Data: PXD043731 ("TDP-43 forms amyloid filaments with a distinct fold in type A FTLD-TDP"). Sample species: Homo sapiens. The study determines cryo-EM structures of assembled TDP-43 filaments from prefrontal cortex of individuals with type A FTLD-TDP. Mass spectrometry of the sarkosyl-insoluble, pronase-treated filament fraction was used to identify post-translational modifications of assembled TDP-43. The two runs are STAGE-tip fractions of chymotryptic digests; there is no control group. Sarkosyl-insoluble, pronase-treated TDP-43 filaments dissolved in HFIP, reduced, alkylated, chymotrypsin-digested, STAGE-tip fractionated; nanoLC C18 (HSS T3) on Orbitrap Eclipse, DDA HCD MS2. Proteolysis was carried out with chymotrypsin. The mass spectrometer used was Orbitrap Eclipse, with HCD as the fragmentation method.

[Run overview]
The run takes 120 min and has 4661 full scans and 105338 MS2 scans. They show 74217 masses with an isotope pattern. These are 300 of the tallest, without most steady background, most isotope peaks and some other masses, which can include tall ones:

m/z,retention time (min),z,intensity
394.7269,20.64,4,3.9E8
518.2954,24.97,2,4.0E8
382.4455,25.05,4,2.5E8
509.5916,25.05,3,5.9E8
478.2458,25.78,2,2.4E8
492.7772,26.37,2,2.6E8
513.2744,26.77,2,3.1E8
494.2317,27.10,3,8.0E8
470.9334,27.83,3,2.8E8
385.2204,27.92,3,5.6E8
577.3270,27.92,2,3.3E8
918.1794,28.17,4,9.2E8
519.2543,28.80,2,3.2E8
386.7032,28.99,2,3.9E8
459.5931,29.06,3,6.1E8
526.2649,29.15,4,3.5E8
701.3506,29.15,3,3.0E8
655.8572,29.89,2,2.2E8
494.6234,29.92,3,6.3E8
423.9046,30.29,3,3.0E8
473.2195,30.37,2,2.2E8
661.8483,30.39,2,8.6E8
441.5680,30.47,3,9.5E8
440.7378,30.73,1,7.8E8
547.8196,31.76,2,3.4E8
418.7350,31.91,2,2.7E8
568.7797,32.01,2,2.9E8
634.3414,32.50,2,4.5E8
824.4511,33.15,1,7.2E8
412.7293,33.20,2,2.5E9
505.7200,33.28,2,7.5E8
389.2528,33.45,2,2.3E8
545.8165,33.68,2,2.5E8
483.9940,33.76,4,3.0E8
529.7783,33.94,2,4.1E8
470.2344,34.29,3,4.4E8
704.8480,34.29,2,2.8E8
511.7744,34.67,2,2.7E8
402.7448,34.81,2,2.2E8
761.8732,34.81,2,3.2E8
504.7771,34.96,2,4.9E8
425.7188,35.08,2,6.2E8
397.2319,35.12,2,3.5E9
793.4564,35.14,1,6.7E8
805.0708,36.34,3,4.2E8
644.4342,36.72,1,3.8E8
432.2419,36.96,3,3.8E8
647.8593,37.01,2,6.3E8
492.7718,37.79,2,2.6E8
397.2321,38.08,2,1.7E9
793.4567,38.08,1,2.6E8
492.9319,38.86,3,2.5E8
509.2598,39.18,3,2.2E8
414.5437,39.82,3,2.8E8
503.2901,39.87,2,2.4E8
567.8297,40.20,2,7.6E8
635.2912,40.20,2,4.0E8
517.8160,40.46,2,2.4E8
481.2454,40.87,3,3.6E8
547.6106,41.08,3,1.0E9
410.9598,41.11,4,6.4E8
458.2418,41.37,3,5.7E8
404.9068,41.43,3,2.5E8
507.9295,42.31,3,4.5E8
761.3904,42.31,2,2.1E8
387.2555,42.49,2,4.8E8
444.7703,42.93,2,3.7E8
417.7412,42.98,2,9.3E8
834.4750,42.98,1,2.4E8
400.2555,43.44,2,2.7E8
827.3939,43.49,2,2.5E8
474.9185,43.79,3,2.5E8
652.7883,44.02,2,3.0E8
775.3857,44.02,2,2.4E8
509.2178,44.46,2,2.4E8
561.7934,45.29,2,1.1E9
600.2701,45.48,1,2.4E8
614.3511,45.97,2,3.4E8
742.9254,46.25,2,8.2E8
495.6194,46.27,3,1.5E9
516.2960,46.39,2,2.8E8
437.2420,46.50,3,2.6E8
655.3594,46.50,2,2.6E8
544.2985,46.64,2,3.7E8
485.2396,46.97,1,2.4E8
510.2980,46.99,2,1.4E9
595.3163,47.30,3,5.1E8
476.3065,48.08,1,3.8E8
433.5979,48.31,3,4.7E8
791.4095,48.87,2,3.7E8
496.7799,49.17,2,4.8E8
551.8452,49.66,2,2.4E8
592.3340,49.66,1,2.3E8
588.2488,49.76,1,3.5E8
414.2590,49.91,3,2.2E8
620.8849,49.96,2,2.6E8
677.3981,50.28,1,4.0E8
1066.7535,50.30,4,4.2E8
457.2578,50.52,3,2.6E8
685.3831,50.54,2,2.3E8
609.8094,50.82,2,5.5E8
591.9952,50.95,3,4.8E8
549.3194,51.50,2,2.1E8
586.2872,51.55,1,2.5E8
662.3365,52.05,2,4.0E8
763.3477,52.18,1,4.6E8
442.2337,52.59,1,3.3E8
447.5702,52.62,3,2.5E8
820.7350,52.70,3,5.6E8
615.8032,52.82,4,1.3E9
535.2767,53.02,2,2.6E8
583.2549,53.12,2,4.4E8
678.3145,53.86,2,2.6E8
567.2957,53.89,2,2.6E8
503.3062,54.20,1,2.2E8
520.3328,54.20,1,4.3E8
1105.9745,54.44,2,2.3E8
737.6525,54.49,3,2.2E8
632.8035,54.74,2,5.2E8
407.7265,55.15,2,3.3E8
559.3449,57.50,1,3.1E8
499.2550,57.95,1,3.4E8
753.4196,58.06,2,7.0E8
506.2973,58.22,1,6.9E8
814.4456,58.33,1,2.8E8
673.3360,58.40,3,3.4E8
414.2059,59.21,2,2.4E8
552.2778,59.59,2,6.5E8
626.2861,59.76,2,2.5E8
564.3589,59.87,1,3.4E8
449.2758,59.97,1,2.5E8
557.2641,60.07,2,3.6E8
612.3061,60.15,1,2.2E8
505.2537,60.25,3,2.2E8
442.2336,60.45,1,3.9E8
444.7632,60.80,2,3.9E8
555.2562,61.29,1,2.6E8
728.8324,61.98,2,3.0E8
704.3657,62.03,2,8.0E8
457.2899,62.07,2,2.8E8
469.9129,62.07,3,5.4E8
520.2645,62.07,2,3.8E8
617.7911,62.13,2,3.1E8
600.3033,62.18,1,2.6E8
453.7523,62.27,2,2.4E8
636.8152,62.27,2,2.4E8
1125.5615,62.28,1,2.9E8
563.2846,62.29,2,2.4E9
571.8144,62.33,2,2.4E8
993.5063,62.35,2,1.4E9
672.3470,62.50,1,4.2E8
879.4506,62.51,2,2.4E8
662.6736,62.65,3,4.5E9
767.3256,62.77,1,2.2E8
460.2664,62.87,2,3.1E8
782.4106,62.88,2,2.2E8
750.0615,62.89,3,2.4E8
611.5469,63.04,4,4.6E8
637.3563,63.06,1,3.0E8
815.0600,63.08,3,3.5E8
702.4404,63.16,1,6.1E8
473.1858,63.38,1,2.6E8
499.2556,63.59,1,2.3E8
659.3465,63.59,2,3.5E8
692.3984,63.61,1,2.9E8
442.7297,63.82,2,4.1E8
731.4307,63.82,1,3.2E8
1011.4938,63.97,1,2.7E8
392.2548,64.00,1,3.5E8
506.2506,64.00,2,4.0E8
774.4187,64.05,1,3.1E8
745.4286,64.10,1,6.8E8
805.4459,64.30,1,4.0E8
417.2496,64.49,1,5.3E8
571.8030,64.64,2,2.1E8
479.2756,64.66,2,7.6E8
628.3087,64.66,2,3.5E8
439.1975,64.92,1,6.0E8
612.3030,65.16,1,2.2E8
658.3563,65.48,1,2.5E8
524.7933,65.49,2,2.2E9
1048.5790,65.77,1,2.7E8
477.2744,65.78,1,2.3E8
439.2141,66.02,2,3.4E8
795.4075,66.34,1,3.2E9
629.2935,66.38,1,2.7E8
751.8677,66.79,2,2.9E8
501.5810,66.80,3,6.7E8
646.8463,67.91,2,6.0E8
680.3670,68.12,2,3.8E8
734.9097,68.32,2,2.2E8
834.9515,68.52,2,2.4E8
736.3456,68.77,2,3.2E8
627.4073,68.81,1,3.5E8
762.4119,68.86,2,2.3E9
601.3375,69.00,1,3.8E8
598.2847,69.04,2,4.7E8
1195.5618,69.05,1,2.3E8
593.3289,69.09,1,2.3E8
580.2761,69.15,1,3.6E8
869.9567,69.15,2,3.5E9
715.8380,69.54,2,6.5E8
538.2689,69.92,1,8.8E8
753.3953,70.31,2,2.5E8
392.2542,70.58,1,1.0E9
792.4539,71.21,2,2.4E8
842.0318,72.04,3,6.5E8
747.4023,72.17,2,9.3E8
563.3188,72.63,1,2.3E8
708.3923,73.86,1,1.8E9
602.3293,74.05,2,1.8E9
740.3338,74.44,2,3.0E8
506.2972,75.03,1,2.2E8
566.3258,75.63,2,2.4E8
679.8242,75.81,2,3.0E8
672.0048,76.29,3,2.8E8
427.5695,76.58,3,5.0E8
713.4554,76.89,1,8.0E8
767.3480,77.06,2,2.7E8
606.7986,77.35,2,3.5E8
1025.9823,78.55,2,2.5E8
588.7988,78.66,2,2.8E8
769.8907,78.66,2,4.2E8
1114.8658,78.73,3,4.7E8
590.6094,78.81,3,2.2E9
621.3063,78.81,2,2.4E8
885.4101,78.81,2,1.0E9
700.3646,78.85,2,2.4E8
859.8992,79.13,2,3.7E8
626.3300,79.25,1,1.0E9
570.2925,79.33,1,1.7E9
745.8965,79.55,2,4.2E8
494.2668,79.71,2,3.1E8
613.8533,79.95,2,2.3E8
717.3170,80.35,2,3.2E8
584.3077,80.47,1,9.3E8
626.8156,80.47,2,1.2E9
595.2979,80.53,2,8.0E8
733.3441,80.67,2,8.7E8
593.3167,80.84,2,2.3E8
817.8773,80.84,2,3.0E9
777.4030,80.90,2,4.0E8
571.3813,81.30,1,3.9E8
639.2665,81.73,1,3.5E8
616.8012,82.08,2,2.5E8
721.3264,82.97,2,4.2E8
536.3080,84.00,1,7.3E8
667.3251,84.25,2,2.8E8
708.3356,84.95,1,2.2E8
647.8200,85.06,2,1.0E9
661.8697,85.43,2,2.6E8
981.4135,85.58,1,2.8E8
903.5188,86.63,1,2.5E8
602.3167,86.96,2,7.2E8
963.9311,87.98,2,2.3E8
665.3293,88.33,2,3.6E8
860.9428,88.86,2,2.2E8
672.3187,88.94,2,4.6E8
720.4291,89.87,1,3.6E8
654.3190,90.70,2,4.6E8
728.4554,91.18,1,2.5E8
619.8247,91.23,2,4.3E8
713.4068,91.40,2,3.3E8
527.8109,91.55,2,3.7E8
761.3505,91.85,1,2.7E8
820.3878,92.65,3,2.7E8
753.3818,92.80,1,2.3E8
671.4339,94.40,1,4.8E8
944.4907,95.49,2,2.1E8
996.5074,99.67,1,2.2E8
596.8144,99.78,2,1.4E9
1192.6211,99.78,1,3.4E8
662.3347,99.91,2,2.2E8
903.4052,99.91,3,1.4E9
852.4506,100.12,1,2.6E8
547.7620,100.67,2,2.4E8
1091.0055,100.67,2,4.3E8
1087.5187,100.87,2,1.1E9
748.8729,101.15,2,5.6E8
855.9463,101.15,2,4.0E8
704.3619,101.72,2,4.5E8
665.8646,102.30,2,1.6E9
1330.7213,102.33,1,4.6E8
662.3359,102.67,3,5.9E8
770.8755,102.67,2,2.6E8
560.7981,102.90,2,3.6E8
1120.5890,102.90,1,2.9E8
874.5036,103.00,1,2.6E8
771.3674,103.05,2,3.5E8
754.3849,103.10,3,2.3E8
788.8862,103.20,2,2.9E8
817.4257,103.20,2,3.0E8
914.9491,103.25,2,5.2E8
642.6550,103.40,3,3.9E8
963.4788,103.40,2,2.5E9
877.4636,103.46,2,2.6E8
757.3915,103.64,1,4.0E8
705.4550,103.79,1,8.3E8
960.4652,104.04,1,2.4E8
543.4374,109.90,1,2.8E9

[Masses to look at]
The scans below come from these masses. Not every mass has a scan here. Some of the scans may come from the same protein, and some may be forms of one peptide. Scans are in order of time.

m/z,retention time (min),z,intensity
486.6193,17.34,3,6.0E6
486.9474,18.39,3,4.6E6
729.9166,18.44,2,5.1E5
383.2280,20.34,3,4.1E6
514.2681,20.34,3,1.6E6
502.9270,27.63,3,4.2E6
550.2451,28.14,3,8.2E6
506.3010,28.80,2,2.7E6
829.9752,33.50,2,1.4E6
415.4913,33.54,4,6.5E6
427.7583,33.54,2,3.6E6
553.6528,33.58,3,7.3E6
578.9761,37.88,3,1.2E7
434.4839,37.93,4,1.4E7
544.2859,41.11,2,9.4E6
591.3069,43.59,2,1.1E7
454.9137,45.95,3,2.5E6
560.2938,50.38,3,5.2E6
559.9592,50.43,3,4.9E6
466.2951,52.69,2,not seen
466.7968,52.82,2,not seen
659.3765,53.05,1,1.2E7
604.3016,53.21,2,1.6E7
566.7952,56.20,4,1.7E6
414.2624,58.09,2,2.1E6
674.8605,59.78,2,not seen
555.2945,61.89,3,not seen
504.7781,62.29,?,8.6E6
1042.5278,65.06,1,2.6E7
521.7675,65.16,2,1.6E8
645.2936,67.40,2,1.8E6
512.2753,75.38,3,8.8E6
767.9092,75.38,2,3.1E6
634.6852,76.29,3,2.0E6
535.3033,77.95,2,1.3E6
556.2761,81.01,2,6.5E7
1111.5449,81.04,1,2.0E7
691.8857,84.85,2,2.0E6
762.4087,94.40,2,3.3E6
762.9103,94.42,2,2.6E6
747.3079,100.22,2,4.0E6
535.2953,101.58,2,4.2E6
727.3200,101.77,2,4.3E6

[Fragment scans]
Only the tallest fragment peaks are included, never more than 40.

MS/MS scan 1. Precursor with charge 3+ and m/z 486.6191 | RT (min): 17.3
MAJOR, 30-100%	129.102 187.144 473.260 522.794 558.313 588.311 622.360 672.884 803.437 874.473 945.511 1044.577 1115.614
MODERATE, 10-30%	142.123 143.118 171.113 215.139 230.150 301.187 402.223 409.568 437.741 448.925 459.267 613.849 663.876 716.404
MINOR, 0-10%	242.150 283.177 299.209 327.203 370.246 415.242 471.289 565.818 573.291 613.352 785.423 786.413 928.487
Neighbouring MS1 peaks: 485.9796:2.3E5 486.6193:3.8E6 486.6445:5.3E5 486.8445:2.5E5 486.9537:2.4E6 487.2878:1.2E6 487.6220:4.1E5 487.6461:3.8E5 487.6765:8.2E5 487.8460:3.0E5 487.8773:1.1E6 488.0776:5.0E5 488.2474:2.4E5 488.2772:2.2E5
Best hit: ITKAVAASKERNGL 99%
Source protein: Histone H1.5 (H1-5, P16401)
Marked peaks: y4 (459.267); y5 (588.311); y6 (716.404); y7 (803.437); y7 2+ (402.223); y8 (874.473); y8 2+ (437.741); y9 (945.511); y9 2+ (473.260); y10 (1044.577); y10 2+ (522.794); y11 (1115.614); y11 2+ (558.313); y12 2+ (622.360); y12 3+ (415.242); y13 2+ (672.884); y13 3+ (448.925); b2 (215.139); b13 2+ (663.876); y2-H2O (171.113); y7-H2O (785.423); y7-NH3 (786.413); y9-NH3 (928.487); y12-H2O 2+ (613.352); y12-NH3 2+ (613.849); a2 (187.144); internal-TK (230.150); internal-AVA (242.150); internal-TKA-H2O (283.177); internal-KAV (299.209); internal-TKA (301.187); internal-KAVA (370.246)

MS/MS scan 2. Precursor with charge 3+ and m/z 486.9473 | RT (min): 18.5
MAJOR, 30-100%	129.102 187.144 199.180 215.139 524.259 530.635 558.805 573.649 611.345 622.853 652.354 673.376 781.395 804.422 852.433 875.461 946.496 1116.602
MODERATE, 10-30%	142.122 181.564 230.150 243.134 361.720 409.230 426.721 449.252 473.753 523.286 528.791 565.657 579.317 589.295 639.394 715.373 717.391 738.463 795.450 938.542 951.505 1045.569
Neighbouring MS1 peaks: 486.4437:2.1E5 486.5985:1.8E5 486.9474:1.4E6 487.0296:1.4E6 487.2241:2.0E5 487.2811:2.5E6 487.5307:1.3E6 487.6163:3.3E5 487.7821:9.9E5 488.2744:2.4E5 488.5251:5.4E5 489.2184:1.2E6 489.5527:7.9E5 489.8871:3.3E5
Against scan 1, the neutral mass is about 0.98 Da heavier. Shared peaks include that scan's b2. Moved by the same mass: that scan's y5 to 589.295, y6 to 717.391, y7 to 804.422, y8 to 875.461, y9 to 946.496.
Best hit: ITKAVAASKERN(+0.98)GL 95%
Source protein: Histone H1.5 (H1-5, P16401)
Marked peaks: y5 (589.295); y6 (717.391); y7 (804.422); y8 (875.461); y9 (946.496); y9 2+ (473.753); y10 (1045.569); y10 2+ (523.286); y11 (1116.602); y11 2+ (558.805); y12 2+ (622.853); y13 2+ (673.376); y13 3+ (449.252); b2 (215.139); a2 (187.144)

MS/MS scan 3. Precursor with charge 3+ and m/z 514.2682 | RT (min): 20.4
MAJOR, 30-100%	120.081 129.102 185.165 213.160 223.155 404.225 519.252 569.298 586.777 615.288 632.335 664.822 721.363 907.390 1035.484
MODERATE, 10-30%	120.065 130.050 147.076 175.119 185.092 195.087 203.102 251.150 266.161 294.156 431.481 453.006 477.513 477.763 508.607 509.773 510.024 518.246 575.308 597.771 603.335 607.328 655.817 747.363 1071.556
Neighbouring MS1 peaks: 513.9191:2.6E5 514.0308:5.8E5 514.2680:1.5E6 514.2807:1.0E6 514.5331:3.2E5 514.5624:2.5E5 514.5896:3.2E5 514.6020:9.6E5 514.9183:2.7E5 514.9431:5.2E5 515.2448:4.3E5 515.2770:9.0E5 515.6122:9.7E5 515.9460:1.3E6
Best hit: VLVGHKC(+57.02)DLDTQR 99%
Source protein: Ras-related protein Rab-39B (RAB39B, Q96DA2)
Marked peaks: y1 (175.119); y3 (404.225); y4 (519.252); y5 (632.335); y6 (747.363); y7 (907.390); y8 (1035.484); y8 2+ (518.246); y9 2+ (586.777); y10 2+ (615.288); y11 2+ (664.822); y12 2+ (721.363); b2 (213.160); y11-H2O 2+ (655.817); a2 (185.165); internal-GH (195.087); internal-HK (266.161); internal-VGH (294.156)

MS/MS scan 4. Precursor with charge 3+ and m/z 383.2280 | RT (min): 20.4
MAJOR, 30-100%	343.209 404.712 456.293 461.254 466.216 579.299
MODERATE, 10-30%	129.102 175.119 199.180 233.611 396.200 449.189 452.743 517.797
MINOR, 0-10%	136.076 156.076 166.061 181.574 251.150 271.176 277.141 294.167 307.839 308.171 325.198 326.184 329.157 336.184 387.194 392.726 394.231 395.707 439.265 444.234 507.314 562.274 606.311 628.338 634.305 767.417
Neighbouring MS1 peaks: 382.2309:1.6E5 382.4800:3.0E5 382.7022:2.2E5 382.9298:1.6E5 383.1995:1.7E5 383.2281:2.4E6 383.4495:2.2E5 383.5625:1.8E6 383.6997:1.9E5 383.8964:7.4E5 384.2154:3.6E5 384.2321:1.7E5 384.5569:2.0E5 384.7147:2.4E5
Best hit: LIIHRGDPAR 75%; else IIHRGDPARL 15%
Marked peaks (best match): y1 (175.119); y3 (343.209); y6 2+ (336.184); y7 2+ (404.712); y8 2+ (461.254); y8 3+ (307.839); y9 2+ (517.797); y3-H2O (325.198); y3-NH3 (326.184); y7-H2O 2+ (395.707); y7-NH3 2+ (396.200); y8-NH3 2+ (452.743); b7-H2O 2+ (394.231); a2 (199.180); internal-IH (251.150); internal-HR (294.167); internal-RGD (329.157); internal-HRGD (466.216)

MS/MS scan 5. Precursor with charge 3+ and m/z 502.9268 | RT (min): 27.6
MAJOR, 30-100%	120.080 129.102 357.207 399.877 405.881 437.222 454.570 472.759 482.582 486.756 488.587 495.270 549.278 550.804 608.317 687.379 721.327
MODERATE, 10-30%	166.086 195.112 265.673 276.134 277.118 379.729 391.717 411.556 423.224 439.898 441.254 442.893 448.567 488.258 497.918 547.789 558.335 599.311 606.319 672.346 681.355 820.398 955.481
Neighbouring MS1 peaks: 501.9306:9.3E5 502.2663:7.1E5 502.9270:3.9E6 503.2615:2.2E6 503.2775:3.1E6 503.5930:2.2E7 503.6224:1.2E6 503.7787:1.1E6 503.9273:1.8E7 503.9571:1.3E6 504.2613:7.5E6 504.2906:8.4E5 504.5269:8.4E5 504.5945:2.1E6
Best hit: KRSSVEVGDTRSW 90%
Source protein: Gamma-aminobutyric acid receptor subunit gamma-2 (GABRG2, P18507)
Marked peaks: y4 (549.278); y6 (721.327); y7 (820.398); b5 (558.335); b6 (687.379); b4-H2O (441.254)

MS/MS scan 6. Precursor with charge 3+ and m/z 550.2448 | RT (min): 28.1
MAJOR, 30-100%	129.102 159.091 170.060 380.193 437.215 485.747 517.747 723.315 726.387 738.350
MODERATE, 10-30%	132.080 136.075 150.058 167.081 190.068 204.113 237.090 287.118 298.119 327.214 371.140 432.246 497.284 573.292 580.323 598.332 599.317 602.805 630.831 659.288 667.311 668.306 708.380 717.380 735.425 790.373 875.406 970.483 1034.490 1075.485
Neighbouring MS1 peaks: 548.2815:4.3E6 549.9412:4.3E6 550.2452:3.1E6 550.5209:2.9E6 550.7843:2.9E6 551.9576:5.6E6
Best hit: WQQMEAHAGKASSSM 90%
Source protein: Zinc finger CCCH domain-containing protein 7B (ZC3H7B, Q9UGR2)
Marked peaks: y1 (150.058); y2 (237.090); y7 (667.311); y8 (738.350); y9 (875.406); y11 (1075.485); y13-NH3 2+ (659.288); y14-NH3 2+ (723.315); b2-NH3 (298.119); immonium W (159.091)

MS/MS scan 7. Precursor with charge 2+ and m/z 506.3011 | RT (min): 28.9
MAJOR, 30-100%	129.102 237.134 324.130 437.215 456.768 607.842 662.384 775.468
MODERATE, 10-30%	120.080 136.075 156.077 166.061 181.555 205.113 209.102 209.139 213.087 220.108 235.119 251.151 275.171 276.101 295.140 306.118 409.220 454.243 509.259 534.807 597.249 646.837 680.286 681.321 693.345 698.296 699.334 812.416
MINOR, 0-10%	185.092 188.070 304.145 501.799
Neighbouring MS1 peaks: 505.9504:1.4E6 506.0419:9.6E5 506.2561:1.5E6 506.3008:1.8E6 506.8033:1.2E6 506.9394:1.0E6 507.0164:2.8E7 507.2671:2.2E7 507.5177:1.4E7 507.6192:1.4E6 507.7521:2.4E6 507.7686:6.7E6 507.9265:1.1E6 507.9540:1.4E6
Best hit: VHIVRSTSL 85%; else something else 15%
Source protein: Zinc finger CCCH domain-containing protein 7B (ZC3H7B, Q9UGR2)
Marked peaks: y6 (662.384); y7 (775.468); y8 2+ (456.768); b2 (237.134); a2 (209.139)

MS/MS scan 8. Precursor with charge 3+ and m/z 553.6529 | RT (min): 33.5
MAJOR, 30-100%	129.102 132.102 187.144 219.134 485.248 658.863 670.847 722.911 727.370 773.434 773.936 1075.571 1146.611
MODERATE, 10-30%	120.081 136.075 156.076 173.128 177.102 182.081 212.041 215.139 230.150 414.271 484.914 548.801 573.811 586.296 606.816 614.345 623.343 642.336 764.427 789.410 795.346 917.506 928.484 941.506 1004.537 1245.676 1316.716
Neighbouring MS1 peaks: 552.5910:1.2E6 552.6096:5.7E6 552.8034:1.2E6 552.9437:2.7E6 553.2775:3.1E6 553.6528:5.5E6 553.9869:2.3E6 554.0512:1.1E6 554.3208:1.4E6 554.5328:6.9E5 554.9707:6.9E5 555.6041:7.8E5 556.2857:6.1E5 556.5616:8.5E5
Relative to scan 2, the neutral mass is about 200.12 Da heavier. Shared peaks include scan 2's b2. Moved by the same mass: scan 2's y5 to 789.410 (y7 here), y6 to 917.506 (y8 here), y7 to 1004.537 (y9 here), y8 to 1075.571 (y10 here), y9 to 1146.611 (y11 here).
Best hit: ITKAVAASKERN(+0.98)GLSL 95%
Source protein: Histone H1.5 (H1-5, P16401)
Marked peaks: y1 (132.102); y2 (219.134); y7 (789.410); y8 (917.506); y9 (1004.537); y10 (1075.571); y11 (1146.611); y11 2+ (573.811); y12 (1245.676); y12 2+ (623.343); y13 (1316.716); y13 2+ (658.863); y14 2+ (722.911); y15 2+ (773.434); b2 (215.139); b4 (414.271); b15 2+ (764.427); a2 (187.144); internal-TK (230.150); y15 2+ M+1 (773.936)

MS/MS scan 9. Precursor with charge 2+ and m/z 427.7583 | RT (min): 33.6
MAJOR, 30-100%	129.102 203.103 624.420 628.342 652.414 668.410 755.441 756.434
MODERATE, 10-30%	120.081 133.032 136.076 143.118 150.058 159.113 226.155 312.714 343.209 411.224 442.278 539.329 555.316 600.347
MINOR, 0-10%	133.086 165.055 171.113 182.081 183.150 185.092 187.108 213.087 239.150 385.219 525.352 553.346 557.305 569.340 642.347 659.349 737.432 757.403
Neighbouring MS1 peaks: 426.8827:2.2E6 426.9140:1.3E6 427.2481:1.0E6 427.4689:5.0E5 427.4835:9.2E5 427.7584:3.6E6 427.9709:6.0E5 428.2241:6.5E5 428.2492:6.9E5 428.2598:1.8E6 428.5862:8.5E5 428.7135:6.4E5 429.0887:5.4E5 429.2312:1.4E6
Best hit: VSVRPLPS 99%
Source protein: Zinc finger CCCH domain-containing protein 7B (ZC3H7B, Q9UGR2)
Marked peaks: y2 (203.103); y5 (569.340); y6 (668.410); y7 (755.441); b2 (187.108); b4 (442.278); b5 (539.329); b6 (652.414); y2-H2O (185.092); y7-H2O (737.432); a2 (159.113); a6 (624.420); internal-SVR (343.209)

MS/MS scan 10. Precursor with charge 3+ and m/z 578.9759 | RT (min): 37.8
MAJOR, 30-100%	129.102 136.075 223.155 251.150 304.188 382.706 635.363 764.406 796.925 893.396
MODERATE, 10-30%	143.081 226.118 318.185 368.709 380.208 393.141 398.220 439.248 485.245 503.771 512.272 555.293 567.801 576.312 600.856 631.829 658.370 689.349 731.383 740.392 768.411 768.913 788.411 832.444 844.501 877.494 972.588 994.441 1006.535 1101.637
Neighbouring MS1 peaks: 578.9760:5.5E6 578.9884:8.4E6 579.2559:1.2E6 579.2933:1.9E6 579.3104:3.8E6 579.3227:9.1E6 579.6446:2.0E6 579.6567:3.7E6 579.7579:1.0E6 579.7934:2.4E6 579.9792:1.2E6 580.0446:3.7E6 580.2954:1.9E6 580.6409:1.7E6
Best hit: AAGGYDVEKNNSRIKL 99%
Source protein: Histone H1.5 (H1-5, P16401)
Marked peaks: y7 (844.501); y8 (972.588); y9 (1101.637); y10 2+ (600.856); y11 2+ (658.370); y13 2+ (768.411); y14 2+ (796.925); y15 2+ (832.444); y15 3+ (555.293); b2 (143.081); y12-NH3 2+ (731.383); y14-NH3 2+ (788.411); internal-GGYD (393.141); immonium Y (136.075); y13 2+ M+1 (768.913)
Looks chimeric with: IERVHELEQQNKVL [z=3] - b5 (635.363); b6 (764.406); b7 (877.494); b8 (1006.535)

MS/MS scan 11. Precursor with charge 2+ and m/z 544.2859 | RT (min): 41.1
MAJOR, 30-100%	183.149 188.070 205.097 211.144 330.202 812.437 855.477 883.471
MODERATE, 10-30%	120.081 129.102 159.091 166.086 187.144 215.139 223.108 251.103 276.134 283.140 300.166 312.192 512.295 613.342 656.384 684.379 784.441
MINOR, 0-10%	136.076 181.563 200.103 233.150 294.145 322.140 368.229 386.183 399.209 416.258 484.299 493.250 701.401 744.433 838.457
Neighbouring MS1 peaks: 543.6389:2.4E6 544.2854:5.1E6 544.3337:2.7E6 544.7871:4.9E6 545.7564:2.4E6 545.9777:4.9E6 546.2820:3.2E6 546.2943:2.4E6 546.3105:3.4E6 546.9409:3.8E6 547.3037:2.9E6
Best hit: GGRQITAQAW 99%
Source protein: 17S U2 SnRNP complex component HTATSF1 (HTATSF1, O43719)
Marked peaks: y1 (205.097); y2 (276.134); b4 (399.209); b5 (512.295); b6 (613.342); b7 (684.379); b8 (812.437); b9 (883.471); y3-H2O (386.183); a5 (484.299); a7 (656.384); a8 (784.441); a9 (855.477); immonium W (159.091)

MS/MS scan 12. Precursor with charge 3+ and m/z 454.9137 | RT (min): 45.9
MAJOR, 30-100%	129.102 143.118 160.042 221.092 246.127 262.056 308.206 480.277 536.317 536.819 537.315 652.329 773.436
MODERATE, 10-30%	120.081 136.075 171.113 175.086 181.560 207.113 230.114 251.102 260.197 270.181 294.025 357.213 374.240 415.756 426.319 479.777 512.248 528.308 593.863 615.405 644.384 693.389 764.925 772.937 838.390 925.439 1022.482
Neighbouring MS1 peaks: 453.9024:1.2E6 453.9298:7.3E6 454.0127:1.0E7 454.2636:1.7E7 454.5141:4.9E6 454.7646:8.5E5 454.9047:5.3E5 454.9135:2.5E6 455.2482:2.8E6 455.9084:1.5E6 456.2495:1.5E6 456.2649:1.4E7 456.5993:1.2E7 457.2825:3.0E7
Best hit: VKLPSGEDYNLK 90%
Source protein: Protein SGT1 homolog (SUGT1, Q9Y2Z0)
Marked peaks: y2 (260.197); y3 (374.240); y5 (652.329); y7 (838.390); y8 (925.439); y9 (1022.482); y1-H2O (129.102); y3-NH3 (357.213); b7-H2O (693.389); immonium Y (136.075)

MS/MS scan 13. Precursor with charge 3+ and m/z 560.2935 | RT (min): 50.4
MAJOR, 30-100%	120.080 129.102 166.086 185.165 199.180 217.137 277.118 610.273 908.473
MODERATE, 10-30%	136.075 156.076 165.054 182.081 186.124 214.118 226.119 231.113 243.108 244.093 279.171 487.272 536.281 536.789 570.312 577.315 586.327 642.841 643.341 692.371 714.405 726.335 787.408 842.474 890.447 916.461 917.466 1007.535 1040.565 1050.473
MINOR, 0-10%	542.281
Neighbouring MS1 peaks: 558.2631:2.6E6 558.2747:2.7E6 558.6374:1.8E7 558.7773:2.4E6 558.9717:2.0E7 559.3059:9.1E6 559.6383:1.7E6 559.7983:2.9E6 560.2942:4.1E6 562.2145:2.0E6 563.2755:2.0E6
Best hit: MIKNVQKNDVNVEF via the M+1 peak 99%
Source protein: Protein SGT1 homolog (SUGT1, Q9Y2Z0)
Marked peaks: y1 (166.086); b4 (487.272); b5 (586.327); b6 (714.405); b9 2+ (536.281); b11 2+ (642.841); b12 2+ (692.371); y2-H2O (277.118); b10-NH3 2+ (577.315); a2 (217.137); internal-NV-CO (186.124); internal-NV (214.118); immonium F (120.080); b11 2+ M+1 (643.341)

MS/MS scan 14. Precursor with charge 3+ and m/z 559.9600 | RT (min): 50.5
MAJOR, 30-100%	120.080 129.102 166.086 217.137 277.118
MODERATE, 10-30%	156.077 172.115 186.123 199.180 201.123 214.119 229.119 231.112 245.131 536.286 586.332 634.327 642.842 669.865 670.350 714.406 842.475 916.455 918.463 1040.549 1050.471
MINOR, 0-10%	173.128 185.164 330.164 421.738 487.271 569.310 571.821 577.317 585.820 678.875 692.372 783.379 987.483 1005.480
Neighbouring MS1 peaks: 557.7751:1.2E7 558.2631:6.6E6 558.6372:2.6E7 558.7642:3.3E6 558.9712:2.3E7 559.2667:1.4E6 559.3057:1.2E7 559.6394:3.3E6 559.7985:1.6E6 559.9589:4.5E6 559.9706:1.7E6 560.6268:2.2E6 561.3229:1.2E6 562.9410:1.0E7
Best hit: MIKNVQKNDVNVEF 99%
Source protein: Protein SGT1 homolog (SUGT1, Q9Y2Z0)
Marked peaks: y1 (166.086); b2 (245.131); b4 (487.271); b5 (586.332); b6 (714.406); b7 (842.475); b9 2+ (536.286); b10 2+ (585.820); b11 2+ (642.842); b12 2+ (692.372); y2-H2O (277.118); b5-NH3 (569.310); b11-NH3 2+ (634.327); a2 (217.137); internal-NV-CO (186.123); internal-VE-CO (201.123); internal-NV (214.119); internal-VE (229.119); immonium F (120.080)

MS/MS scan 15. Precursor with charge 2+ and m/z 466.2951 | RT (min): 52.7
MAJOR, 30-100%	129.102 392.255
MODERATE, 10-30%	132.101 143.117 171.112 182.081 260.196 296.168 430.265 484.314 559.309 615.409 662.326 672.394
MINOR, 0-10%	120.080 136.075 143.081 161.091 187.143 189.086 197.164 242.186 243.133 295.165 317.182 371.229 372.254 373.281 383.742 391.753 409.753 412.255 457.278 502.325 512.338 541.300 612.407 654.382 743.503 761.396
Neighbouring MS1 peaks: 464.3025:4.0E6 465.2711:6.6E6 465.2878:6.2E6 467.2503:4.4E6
Best hit: STKIEIKL 99%
Source protein: Protein SGT1 homolog (SUGT1, Q9Y2Z0)
Marked peaks: y1 (132.101); y2 (260.196); y3 (373.281); y4 (502.325); y5 (615.409); y6 (743.503); y6 2+ (372.254); b2 (189.086); b3 (317.182); b4 (430.265); b5 (559.309); b6 (672.394); y2-H2O (242.186); y4-H2O (484.314); b4-H2O (412.255); b5-H2O (541.300); b6-H2O (654.382); a2 (161.091); internal-KIE (371.229)

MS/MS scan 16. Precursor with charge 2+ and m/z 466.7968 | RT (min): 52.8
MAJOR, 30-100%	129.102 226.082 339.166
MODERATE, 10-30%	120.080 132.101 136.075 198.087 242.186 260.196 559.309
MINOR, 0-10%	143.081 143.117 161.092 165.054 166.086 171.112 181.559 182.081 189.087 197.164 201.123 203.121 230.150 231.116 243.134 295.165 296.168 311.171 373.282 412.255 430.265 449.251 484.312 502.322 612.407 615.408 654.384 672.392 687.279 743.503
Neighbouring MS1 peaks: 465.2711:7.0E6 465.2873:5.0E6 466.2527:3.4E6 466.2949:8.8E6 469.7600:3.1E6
Best hit: STKIEIKL via the M+1 peak 99%
Source protein: Protein SGT1 homolog (SUGT1, Q9Y2Z0)
Marked peaks: y1 (132.101); y2 (260.196); y3 (373.282); y4 (502.322); y5 (615.408); y6 (743.503); b2 (189.087); b4 (430.265); b5 (559.309); b6 (672.392); y2-H2O (242.186); y4-H2O (484.312); b4-H2O (412.255); b6-H2O (654.384); a2 (161.092)

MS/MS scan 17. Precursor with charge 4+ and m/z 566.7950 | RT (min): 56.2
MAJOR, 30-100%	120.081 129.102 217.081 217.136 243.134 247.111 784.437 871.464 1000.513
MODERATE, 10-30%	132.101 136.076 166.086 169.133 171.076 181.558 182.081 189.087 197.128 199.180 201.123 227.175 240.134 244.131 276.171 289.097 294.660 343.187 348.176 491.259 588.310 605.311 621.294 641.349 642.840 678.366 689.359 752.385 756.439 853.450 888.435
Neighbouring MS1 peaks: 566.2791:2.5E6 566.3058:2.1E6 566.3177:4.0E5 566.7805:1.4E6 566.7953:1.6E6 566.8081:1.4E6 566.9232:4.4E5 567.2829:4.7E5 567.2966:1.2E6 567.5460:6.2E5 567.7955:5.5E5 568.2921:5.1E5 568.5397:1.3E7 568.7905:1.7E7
Best hit: MIKNVQKNDVNVEFSEKEL 60%; else something else 40%
Source protein: Protein SGT1 homolog (SUGT1, Q9Y2Z0), if the peptide is right
Marked peaks: y1 (132.101); y5 (605.311); y6 (752.385); b11 2+ (642.840); y2-H2O (243.134); y10-H2O 2+ (588.310); a2 (217.136); immonium F (120.081)

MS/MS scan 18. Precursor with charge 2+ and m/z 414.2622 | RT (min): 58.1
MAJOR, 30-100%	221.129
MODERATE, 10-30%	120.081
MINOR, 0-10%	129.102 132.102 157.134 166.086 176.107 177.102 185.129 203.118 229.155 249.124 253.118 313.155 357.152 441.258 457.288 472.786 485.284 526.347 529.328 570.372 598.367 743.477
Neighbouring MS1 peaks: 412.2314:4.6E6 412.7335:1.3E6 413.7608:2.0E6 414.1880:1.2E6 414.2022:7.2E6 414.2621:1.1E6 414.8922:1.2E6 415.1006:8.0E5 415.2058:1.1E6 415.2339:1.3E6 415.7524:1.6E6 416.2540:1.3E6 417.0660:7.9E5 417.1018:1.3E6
Best hit: RLNTIPL via the M+1 peak 40%; else RLSGALPL via the M+1 peak 30%; else SGRALLPI via the M+1 peak 15%; else something else 15%
Source protein: Junction plakoglobin (JUP, P14923), if the peptide is right
Marked peaks (best match): y1 (132.102); y2 (229.155); b4 (485.284); b5 (598.367); a4 (457.288); a5 (570.372)

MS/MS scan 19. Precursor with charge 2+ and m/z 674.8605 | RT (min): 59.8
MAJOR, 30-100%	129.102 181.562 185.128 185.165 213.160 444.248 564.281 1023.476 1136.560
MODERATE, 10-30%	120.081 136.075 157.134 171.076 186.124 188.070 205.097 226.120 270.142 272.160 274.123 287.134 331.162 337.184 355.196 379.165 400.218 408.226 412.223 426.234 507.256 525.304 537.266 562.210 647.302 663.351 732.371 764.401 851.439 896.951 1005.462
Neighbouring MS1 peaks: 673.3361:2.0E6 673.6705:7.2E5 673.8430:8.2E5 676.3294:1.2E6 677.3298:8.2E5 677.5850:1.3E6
Best hit: IVIGDSTVGKSC(+57.02)L 99%
Source protein: Ras-related protein Rab-39B (RAB39B, Q96DA2) (or a close relative)
Marked peaks: y3 (379.165); y4 (507.256); y5 (564.281); y6 (663.351); y7 (764.401); y10 (1023.476); y11 (1136.560); b2 (213.160); y2-H2O (274.123); y10-H2O (1005.462); a2 (185.165); internal-GK (186.124)

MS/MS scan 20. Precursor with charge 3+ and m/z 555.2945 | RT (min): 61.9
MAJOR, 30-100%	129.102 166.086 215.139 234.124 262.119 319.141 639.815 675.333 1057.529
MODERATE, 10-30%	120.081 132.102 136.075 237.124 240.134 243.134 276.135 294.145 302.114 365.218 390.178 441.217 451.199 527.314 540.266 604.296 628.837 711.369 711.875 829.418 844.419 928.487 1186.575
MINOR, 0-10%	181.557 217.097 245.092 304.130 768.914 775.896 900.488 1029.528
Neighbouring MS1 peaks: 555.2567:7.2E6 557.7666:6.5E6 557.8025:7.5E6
Best hit: IETSARDAINVEKAF 90%
Source protein: Ras-related protein Rab-39B (RAB39B, Q96DA2)
Marked peaks: y1 (166.086); y2 (237.124); y3 (365.218); y13 2+ (711.369); y14 2+ (775.896); b2 (243.134); b8 (844.419); a2 (215.139); immonium F (120.081); y13 2+ M+1 (711.875)

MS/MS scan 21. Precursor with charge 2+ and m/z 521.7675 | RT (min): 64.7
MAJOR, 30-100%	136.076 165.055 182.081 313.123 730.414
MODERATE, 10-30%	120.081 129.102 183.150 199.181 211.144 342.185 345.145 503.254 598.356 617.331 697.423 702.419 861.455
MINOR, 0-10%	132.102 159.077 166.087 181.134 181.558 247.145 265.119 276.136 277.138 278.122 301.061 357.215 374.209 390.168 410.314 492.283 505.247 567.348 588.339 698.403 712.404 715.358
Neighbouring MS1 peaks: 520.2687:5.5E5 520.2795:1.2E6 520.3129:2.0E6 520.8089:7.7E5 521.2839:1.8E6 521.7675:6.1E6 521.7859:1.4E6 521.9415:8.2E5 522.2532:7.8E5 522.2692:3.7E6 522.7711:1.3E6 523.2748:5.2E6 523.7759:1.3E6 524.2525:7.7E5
Best hit: KVEYPIMY 98%
Source protein: Glutathione S-transferase 3, mitochondrial (MGST3, O14880)
Marked peaks: y1 (182.081); y2 (313.123); b3 (357.215); b5 (617.331); b6 (730.414); b7 (861.455); y4-H2O (505.247); b2-NH3 (211.144); b4-NH3 (503.254); b6-H2O (712.404); a6 (702.419); internal-PIM (342.185); internal-YPI (374.209); internal-EYP (390.168); immonium Y (136.076)

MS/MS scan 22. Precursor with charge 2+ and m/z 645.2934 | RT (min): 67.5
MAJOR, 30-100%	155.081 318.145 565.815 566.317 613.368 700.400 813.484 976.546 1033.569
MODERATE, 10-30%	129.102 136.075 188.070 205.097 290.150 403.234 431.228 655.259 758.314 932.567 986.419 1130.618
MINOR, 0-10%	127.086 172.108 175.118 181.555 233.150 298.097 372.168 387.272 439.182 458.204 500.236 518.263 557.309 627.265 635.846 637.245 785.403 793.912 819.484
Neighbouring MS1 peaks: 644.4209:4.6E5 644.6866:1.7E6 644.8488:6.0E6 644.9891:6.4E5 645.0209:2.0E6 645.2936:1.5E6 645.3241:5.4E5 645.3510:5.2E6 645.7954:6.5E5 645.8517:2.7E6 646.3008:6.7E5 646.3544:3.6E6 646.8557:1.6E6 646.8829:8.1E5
Best hit: AYHQEEIDVW 90%
Source protein: Zinc finger CCCH domain-containing protein 7B (ZC3H7B, Q9UGR2)
Marked peaks: y1 (205.097); b3 (372.168); b6 (758.314); b8 (986.419); immonium Y (136.075)

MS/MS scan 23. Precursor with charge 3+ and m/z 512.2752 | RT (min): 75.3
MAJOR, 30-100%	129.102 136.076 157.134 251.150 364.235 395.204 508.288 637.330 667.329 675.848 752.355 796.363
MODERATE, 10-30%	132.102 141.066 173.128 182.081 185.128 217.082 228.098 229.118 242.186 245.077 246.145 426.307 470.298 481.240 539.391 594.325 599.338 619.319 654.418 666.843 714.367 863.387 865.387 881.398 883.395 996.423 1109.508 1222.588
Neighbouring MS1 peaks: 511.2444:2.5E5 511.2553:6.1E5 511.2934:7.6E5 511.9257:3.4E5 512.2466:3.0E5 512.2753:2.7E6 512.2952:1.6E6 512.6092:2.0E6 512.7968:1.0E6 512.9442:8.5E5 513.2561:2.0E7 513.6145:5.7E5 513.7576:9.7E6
Best hit: ALKLLDEDEIRGY 99%
Source protein: 17S U2 SnRNP complex component HTATSF1 (HTATSF1, O43719)
Marked peaks: y1 (182.081); y3 (395.204); y4 (508.288); y5 (637.330); y6 (752.355); y7 (881.398); y8 (996.423); y9 (1109.508); y10 (1222.588); y11 2+ (675.848); b2 (185.128); b4 (426.307); b5 (539.391); b6 (654.418); y5-H2O (619.319); y7-H2O (863.387); y11-H2O 2+ (666.843); y11-NH3 2+ (667.329); a2 (157.134); internal-DE-CO (217.082); internal-LD (229.118); internal-LK (242.186); internal-DE (245.077); internal-KLLD (470.298); immonium Y (136.076)

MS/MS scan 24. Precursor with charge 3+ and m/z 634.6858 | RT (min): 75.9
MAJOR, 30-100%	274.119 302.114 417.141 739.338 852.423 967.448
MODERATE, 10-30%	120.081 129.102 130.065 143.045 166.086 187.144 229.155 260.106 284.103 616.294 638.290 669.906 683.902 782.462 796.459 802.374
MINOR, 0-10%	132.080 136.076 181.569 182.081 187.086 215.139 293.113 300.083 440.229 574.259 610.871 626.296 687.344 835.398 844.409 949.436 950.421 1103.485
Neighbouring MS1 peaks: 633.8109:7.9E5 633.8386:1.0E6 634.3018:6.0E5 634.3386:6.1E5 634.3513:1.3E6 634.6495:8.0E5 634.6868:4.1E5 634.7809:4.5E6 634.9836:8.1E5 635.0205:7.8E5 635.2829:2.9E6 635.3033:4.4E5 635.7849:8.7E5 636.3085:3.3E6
Best hit: VSVRPLPSIRNFPQQY via the M+1 peak 60%; else something else 40%
Source protein: Zinc finger CCCH domain-containing protein 7B (ZC3H7B, Q9UGR2), if the peptide is right
Marked peaks: y1 (182.081); b12 2+ (683.902); b14 2+ (796.459); y2-NH3 (293.113); immonium F (120.081); immonium Y (136.076)

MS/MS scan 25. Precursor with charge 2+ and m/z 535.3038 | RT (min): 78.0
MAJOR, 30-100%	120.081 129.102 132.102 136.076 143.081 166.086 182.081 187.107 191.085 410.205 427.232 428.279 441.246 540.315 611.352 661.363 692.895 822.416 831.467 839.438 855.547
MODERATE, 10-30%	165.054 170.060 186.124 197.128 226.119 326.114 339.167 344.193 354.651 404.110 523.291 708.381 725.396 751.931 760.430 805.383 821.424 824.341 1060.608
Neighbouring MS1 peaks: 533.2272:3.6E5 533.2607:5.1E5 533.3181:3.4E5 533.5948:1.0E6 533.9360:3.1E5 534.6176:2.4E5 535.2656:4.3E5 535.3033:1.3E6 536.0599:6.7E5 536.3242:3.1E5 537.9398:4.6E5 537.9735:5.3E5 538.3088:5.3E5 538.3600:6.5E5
Best hit: QINALANNVL 99%
Source protein: Abl interactor 1 (ABI1, Q8IZP0)
Marked peaks: y1 (132.102); b4 (427.232); b5 (540.315); b6 (611.352); b7 (725.396); b8 (839.438); y4-H2O (441.246); b3-NH3 (339.167); b4-NH3 (410.205); b5-NH3 (523.291); b8-H2O (821.424); b8-NH3 (822.416)

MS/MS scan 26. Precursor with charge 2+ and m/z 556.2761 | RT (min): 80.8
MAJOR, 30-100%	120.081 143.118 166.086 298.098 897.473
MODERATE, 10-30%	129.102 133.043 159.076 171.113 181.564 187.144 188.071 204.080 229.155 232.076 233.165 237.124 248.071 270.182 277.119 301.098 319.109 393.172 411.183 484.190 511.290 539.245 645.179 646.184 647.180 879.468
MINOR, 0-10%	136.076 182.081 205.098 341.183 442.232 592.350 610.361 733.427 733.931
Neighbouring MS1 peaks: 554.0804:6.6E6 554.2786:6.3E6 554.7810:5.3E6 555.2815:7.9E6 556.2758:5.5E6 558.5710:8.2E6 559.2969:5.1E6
Best hit: GLVGTTVC(+57.02)SAF 99%
Source protein: Glutathione S-transferase 3, mitochondrial (MGST3, O14880)
Marked peaks: y1 (166.086); y2 (237.124); y4 (484.190); b2 (171.113); b3 (270.182); b6-H2O (511.290); b7-H2O (610.361); a2 (143.118); internal-C(+57.02)SA-H2O (301.098); internal-C(+57.02)SA (319.109); immonium F (120.081); immonium C(cam) (133.043)

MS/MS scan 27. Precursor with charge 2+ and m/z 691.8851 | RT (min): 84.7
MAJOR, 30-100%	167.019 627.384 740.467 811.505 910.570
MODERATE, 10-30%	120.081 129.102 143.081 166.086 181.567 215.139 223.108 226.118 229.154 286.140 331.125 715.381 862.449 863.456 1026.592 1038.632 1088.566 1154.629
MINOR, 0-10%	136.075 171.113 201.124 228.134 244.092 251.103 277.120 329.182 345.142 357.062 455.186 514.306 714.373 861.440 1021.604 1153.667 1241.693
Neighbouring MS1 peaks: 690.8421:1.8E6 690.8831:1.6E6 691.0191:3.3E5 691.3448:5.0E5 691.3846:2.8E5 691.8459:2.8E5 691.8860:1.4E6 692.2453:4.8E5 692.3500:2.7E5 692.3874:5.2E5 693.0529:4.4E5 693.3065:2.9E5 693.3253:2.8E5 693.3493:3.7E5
Best hit: AASDQVALPRELL 99%
Source protein: Zinc finger CCCH domain-containing protein 7B (ZC3H7B, Q9UGR2)
Marked peaks: y5 (627.384); y6 (740.467); y7 (811.505); y8 (910.570); y9 (1038.632); y10 (1153.667); b2 (143.081); b4 (345.142); y9-NH3 (1021.604); b5-H2O (455.186); internal-VA (171.113); internal-QV (228.134); internal-DQ (244.092); internal-SDQ (331.125)

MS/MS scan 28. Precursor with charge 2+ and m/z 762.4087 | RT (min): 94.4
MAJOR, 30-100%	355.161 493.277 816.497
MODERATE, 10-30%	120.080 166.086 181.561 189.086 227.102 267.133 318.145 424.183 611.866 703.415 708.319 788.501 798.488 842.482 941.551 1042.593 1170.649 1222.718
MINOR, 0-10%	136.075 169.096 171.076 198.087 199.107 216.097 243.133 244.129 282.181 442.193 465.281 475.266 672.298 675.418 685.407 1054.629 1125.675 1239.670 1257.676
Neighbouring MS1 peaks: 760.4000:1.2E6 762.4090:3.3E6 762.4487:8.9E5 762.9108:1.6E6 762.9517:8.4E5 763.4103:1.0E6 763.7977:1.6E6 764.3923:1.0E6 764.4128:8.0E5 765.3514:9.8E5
Best hit: ELLHPIIPEQSTF 99%
Source protein: Protein SGT1 homolog (SUGT1, Q9Y2Z0)
Marked peaks: y1 (166.086); y2 (267.133); y6 (708.319); b2 (243.133); b4 (493.277); b6 (703.415); b7 (816.497); b9 (1042.593); b10 (1170.649); b11 (1257.676); b4-H2O (475.266); b6-H2O (685.407); b7-H2O (798.488); b11-H2O (1239.670); a4 (465.281); a6 (675.418); a7 (788.501); internal-ST-H2O (171.076); internal-ST (189.086); internal-QS-H2O (198.087); internal-PE-CO (199.107); internal-QS (216.097); internal-PE (227.102); internal-PEQ (355.161); internal-PEQS (442.193); immonium F (120.080)

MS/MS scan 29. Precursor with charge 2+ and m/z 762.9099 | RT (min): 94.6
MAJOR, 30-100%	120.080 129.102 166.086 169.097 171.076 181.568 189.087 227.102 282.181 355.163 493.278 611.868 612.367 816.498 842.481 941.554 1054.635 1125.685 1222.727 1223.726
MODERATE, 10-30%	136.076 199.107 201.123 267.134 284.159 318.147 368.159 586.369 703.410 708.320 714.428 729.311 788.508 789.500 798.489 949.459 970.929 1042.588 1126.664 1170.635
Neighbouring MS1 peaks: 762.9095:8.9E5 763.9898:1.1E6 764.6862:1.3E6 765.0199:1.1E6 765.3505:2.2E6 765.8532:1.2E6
Best hit: ELLHPIIPEQSTF via the M+1 peak 99%
Source protein: Protein SGT1 homolog (SUGT1, Q9Y2Z0)
Marked peaks: y1 (166.086); y2 (267.134); y6 (708.320); b4 (493.278); b6 (703.410); b7 (816.498); b9 (1042.588); b7-H2O (798.489); a7 (788.508); internal-PEQ (355.163); immonium F (120.080)

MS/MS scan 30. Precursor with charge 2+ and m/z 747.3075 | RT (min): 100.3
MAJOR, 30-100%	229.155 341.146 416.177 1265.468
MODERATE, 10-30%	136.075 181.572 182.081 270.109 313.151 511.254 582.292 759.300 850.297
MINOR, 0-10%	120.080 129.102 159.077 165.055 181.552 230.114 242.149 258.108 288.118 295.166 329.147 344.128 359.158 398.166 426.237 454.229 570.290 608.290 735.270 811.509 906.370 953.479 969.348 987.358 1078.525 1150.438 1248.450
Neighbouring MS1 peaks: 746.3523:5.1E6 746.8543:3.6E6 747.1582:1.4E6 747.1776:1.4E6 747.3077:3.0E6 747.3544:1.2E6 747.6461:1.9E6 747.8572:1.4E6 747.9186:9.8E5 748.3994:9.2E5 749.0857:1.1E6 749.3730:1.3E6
Best hit: MFHPMDFEDDPL 90%
Source protein: 17S U2 SnRNP complex component HTATSF1 (HTATSF1, O43719)
Marked peaks: y2 (229.155); b3 (416.177); b6 (759.300); b7 (906.370); b9 (1150.438); b10 (1265.468); b3-H2O (398.166); internal-PMD (344.128); internal-PMDFED (735.270); immonium F (120.080)

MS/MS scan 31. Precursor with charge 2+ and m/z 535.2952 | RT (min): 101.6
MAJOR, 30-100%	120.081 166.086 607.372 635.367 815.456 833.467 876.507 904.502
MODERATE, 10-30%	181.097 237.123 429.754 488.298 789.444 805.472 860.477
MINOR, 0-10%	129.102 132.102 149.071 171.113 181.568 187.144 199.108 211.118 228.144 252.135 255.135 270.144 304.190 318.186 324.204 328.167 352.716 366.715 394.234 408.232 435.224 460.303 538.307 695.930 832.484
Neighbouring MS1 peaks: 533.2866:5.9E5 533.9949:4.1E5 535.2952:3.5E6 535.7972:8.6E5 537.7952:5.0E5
Best hit: ARIFFPTAF 99%
Source protein: Gamma-aminobutyric acid receptor subunit gamma-2 (GABRG2, P18507)
Marked peaks: y1 (166.086); y2 (237.123); y4 (435.224); b2 (228.144); b4 (488.298); b5 (635.367); b5 2+ (318.186); b6 2+ (366.715); b7 (833.467); b8 (904.502); b2-NH3 (211.118); b3-NH3 (324.204); b7-H2O (815.456); b7-H2O 2+ (408.232); a4 (460.303); a5 (607.372); a7 (805.472); a8 (876.507); internal-PT-CO (171.113); internal-PT-H2O (181.097); internal-PT (199.108); internal-PTA-H2O (252.135); internal-PTA (270.144); immonium F (120.081)

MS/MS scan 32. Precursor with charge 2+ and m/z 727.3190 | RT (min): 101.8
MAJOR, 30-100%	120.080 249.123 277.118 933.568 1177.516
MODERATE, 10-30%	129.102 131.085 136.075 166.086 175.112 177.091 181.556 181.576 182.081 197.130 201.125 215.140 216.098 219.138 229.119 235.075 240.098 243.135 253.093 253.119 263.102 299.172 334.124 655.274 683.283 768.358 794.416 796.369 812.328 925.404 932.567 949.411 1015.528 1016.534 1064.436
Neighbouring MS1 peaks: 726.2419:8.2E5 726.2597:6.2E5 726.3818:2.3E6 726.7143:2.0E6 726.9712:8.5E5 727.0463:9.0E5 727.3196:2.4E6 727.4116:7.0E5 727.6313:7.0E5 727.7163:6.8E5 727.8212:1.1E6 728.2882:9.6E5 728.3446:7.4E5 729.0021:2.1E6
Best hit: FELDAMDHLESF 90%
Source protein: Putative RNA-binding protein Luc7-like 1 (LUC7L, Q9NQ29)
Marked peaks: y1 (166.086); y2 (253.119); y8 (949.411); y9 (1064.436); y10 (1177.516); b2 (277.118); a2 (249.123); internal-LD-CO (201.125); internal-EL-CO (215.140); internal-LD (229.119); internal-EL (243.135); internal-DH (253.093); immonium F (120.080)

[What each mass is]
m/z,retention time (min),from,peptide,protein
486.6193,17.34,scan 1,ITKAVAASKERNGL,H1-5
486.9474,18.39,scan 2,ITKAVAASKERN(+0.98)GL,H1-5
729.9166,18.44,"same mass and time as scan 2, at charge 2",ITKAVAASKERN(+0.98)GL,H1-5
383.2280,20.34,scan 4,LIIHRGDPAR (uncertain),-
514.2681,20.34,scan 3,VLVGHKC(+57.02)DLDTQR,RAB39B
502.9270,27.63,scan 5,KRSSVEVGDTRSW,GABRG2
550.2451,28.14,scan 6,WQQMEAHAGKASSSM,ZC3H7B
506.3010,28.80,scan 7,VHIVRSTSL,ZC3H7B
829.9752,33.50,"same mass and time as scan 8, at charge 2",ITKAVAASKERN(+0.98)GLSL,H1-5
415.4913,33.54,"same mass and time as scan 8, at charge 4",ITKAVAASKERN(+0.98)GLSL,H1-5
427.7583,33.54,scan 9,VSVRPLPS,ZC3H7B
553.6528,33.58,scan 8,ITKAVAASKERN(+0.98)GLSL,H1-5
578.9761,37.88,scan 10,AAGGYDVEKNNSRIKL,H1-5
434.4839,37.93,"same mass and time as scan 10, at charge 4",AAGGYDVEKNNSRIKL,H1-5
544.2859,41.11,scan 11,GGRQITAQAW,HTATSF1
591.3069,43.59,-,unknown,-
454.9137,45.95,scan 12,VKLPSGEDYNLK,SUGT1
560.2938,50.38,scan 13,MIKNVQKNDVNVEF via the M+1 peak,SUGT1
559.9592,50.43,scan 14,MIKNVQKNDVNVEF,SUGT1
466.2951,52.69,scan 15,STKIEIKL,SUGT1
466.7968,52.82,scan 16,STKIEIKL via the M+1 peak,SUGT1
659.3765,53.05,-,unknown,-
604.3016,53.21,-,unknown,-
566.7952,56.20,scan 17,MIKNVQKNDVNVEFSEKEL (uncertain),"SUGT1, if the peptide is right"
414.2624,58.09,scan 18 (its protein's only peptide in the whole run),RLNTIPL via the M+1 peak (only a guess),"JUP, if the peptide is right (rests on one peptide)"
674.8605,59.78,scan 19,IVIGDSTVGKSC(+57.02)L,RAB39B (or a close relative)
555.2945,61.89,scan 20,IETSARDAINVEKAF,RAB39B
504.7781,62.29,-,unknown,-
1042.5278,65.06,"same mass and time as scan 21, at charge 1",KVEYPIMY,MGST3
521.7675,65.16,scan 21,KVEYPIMY,MGST3
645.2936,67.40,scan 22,AYHQEEIDVW,ZC3H7B
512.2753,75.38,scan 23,ALKLLDEDEIRGY,HTATSF1
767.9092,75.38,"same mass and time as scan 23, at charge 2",ALKLLDEDEIRGY,HTATSF1
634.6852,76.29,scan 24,VSVRPLPSIRNFPQQY via the M+1 peak (uncertain),"ZC3H7B, if the peptide is right"
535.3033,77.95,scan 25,QINALANNVL,ABI1
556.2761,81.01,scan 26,GLVGTTVC(+57.02)SAF,MGST3
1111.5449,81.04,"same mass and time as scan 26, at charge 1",GLVGTTVC(+57.02)SAF,MGST3
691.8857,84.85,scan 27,AASDQVALPRELL,ZC3H7B
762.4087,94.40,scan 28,ELLHPIIPEQSTF,SUGT1
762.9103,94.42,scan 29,ELLHPIIPEQSTF via the M+1 peak,SUGT1
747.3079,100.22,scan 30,MFHPMDFEDDPL,HTATSF1
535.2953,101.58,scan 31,ARIFFPTAF,GABRG2
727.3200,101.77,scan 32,FELDAMDHLESF,LUC7L

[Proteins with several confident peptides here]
- Scans 1, 2, 8 and 10: 3 peptides of Histone H1.5 (H1-5, P16401). These scans cover residues 47-62 and 70-85 of its 226 residues.
- Scans 3, 19 and 20: 3 peptides of Ras-related protein Rab-39B (RAB39B, Q96DA2). These scans cover residues 12-24, 119-131 and 150-164 of its 213 residues. 1 of the peptides could also come from a close relative.
- Scans 5 and 31: 2 peptides of Gamma-aminobutyric acid receptor subunit gamma-2 (GABRG2, P18507). These scans cover residues 223-235 and 453-461 of its 475 residues.
- Scans 6, 7, 9, 22 and 27: 5 peptides of Zinc finger CCCH domain-containing protein 7B (ZC3H7B, Q9UGR2). These scans cover residues 69-81, 503-512, 592-600, 664-678 and 742-749 of its 977 residues. Scan 24 may belong here too.
- Scans 11, 23 and 30: 3 peptides of 17S U2 SnRNP complex component HTATSF1 (HTATSF1, O43719). These scans cover residues 197-209, 271-282 and 338-347 of its 755 residues.
- Scans 12, 13, 14, 15, 16, 28 and 29: 4 peptides of Protein SGT1 homolog (SUGT1, Q9Y2Z0). These scans cover residues 188-201, 210-221, 223-235 and 239-246 of its 365 residues. Scan 17 may belong here too.
- Scans 21 and 26: 2 peptides of Glutathione S-transferase 3, mitochondrial (MGST3, O14880). These scans cover residues 37-44 and 124-134 of its 152 residues.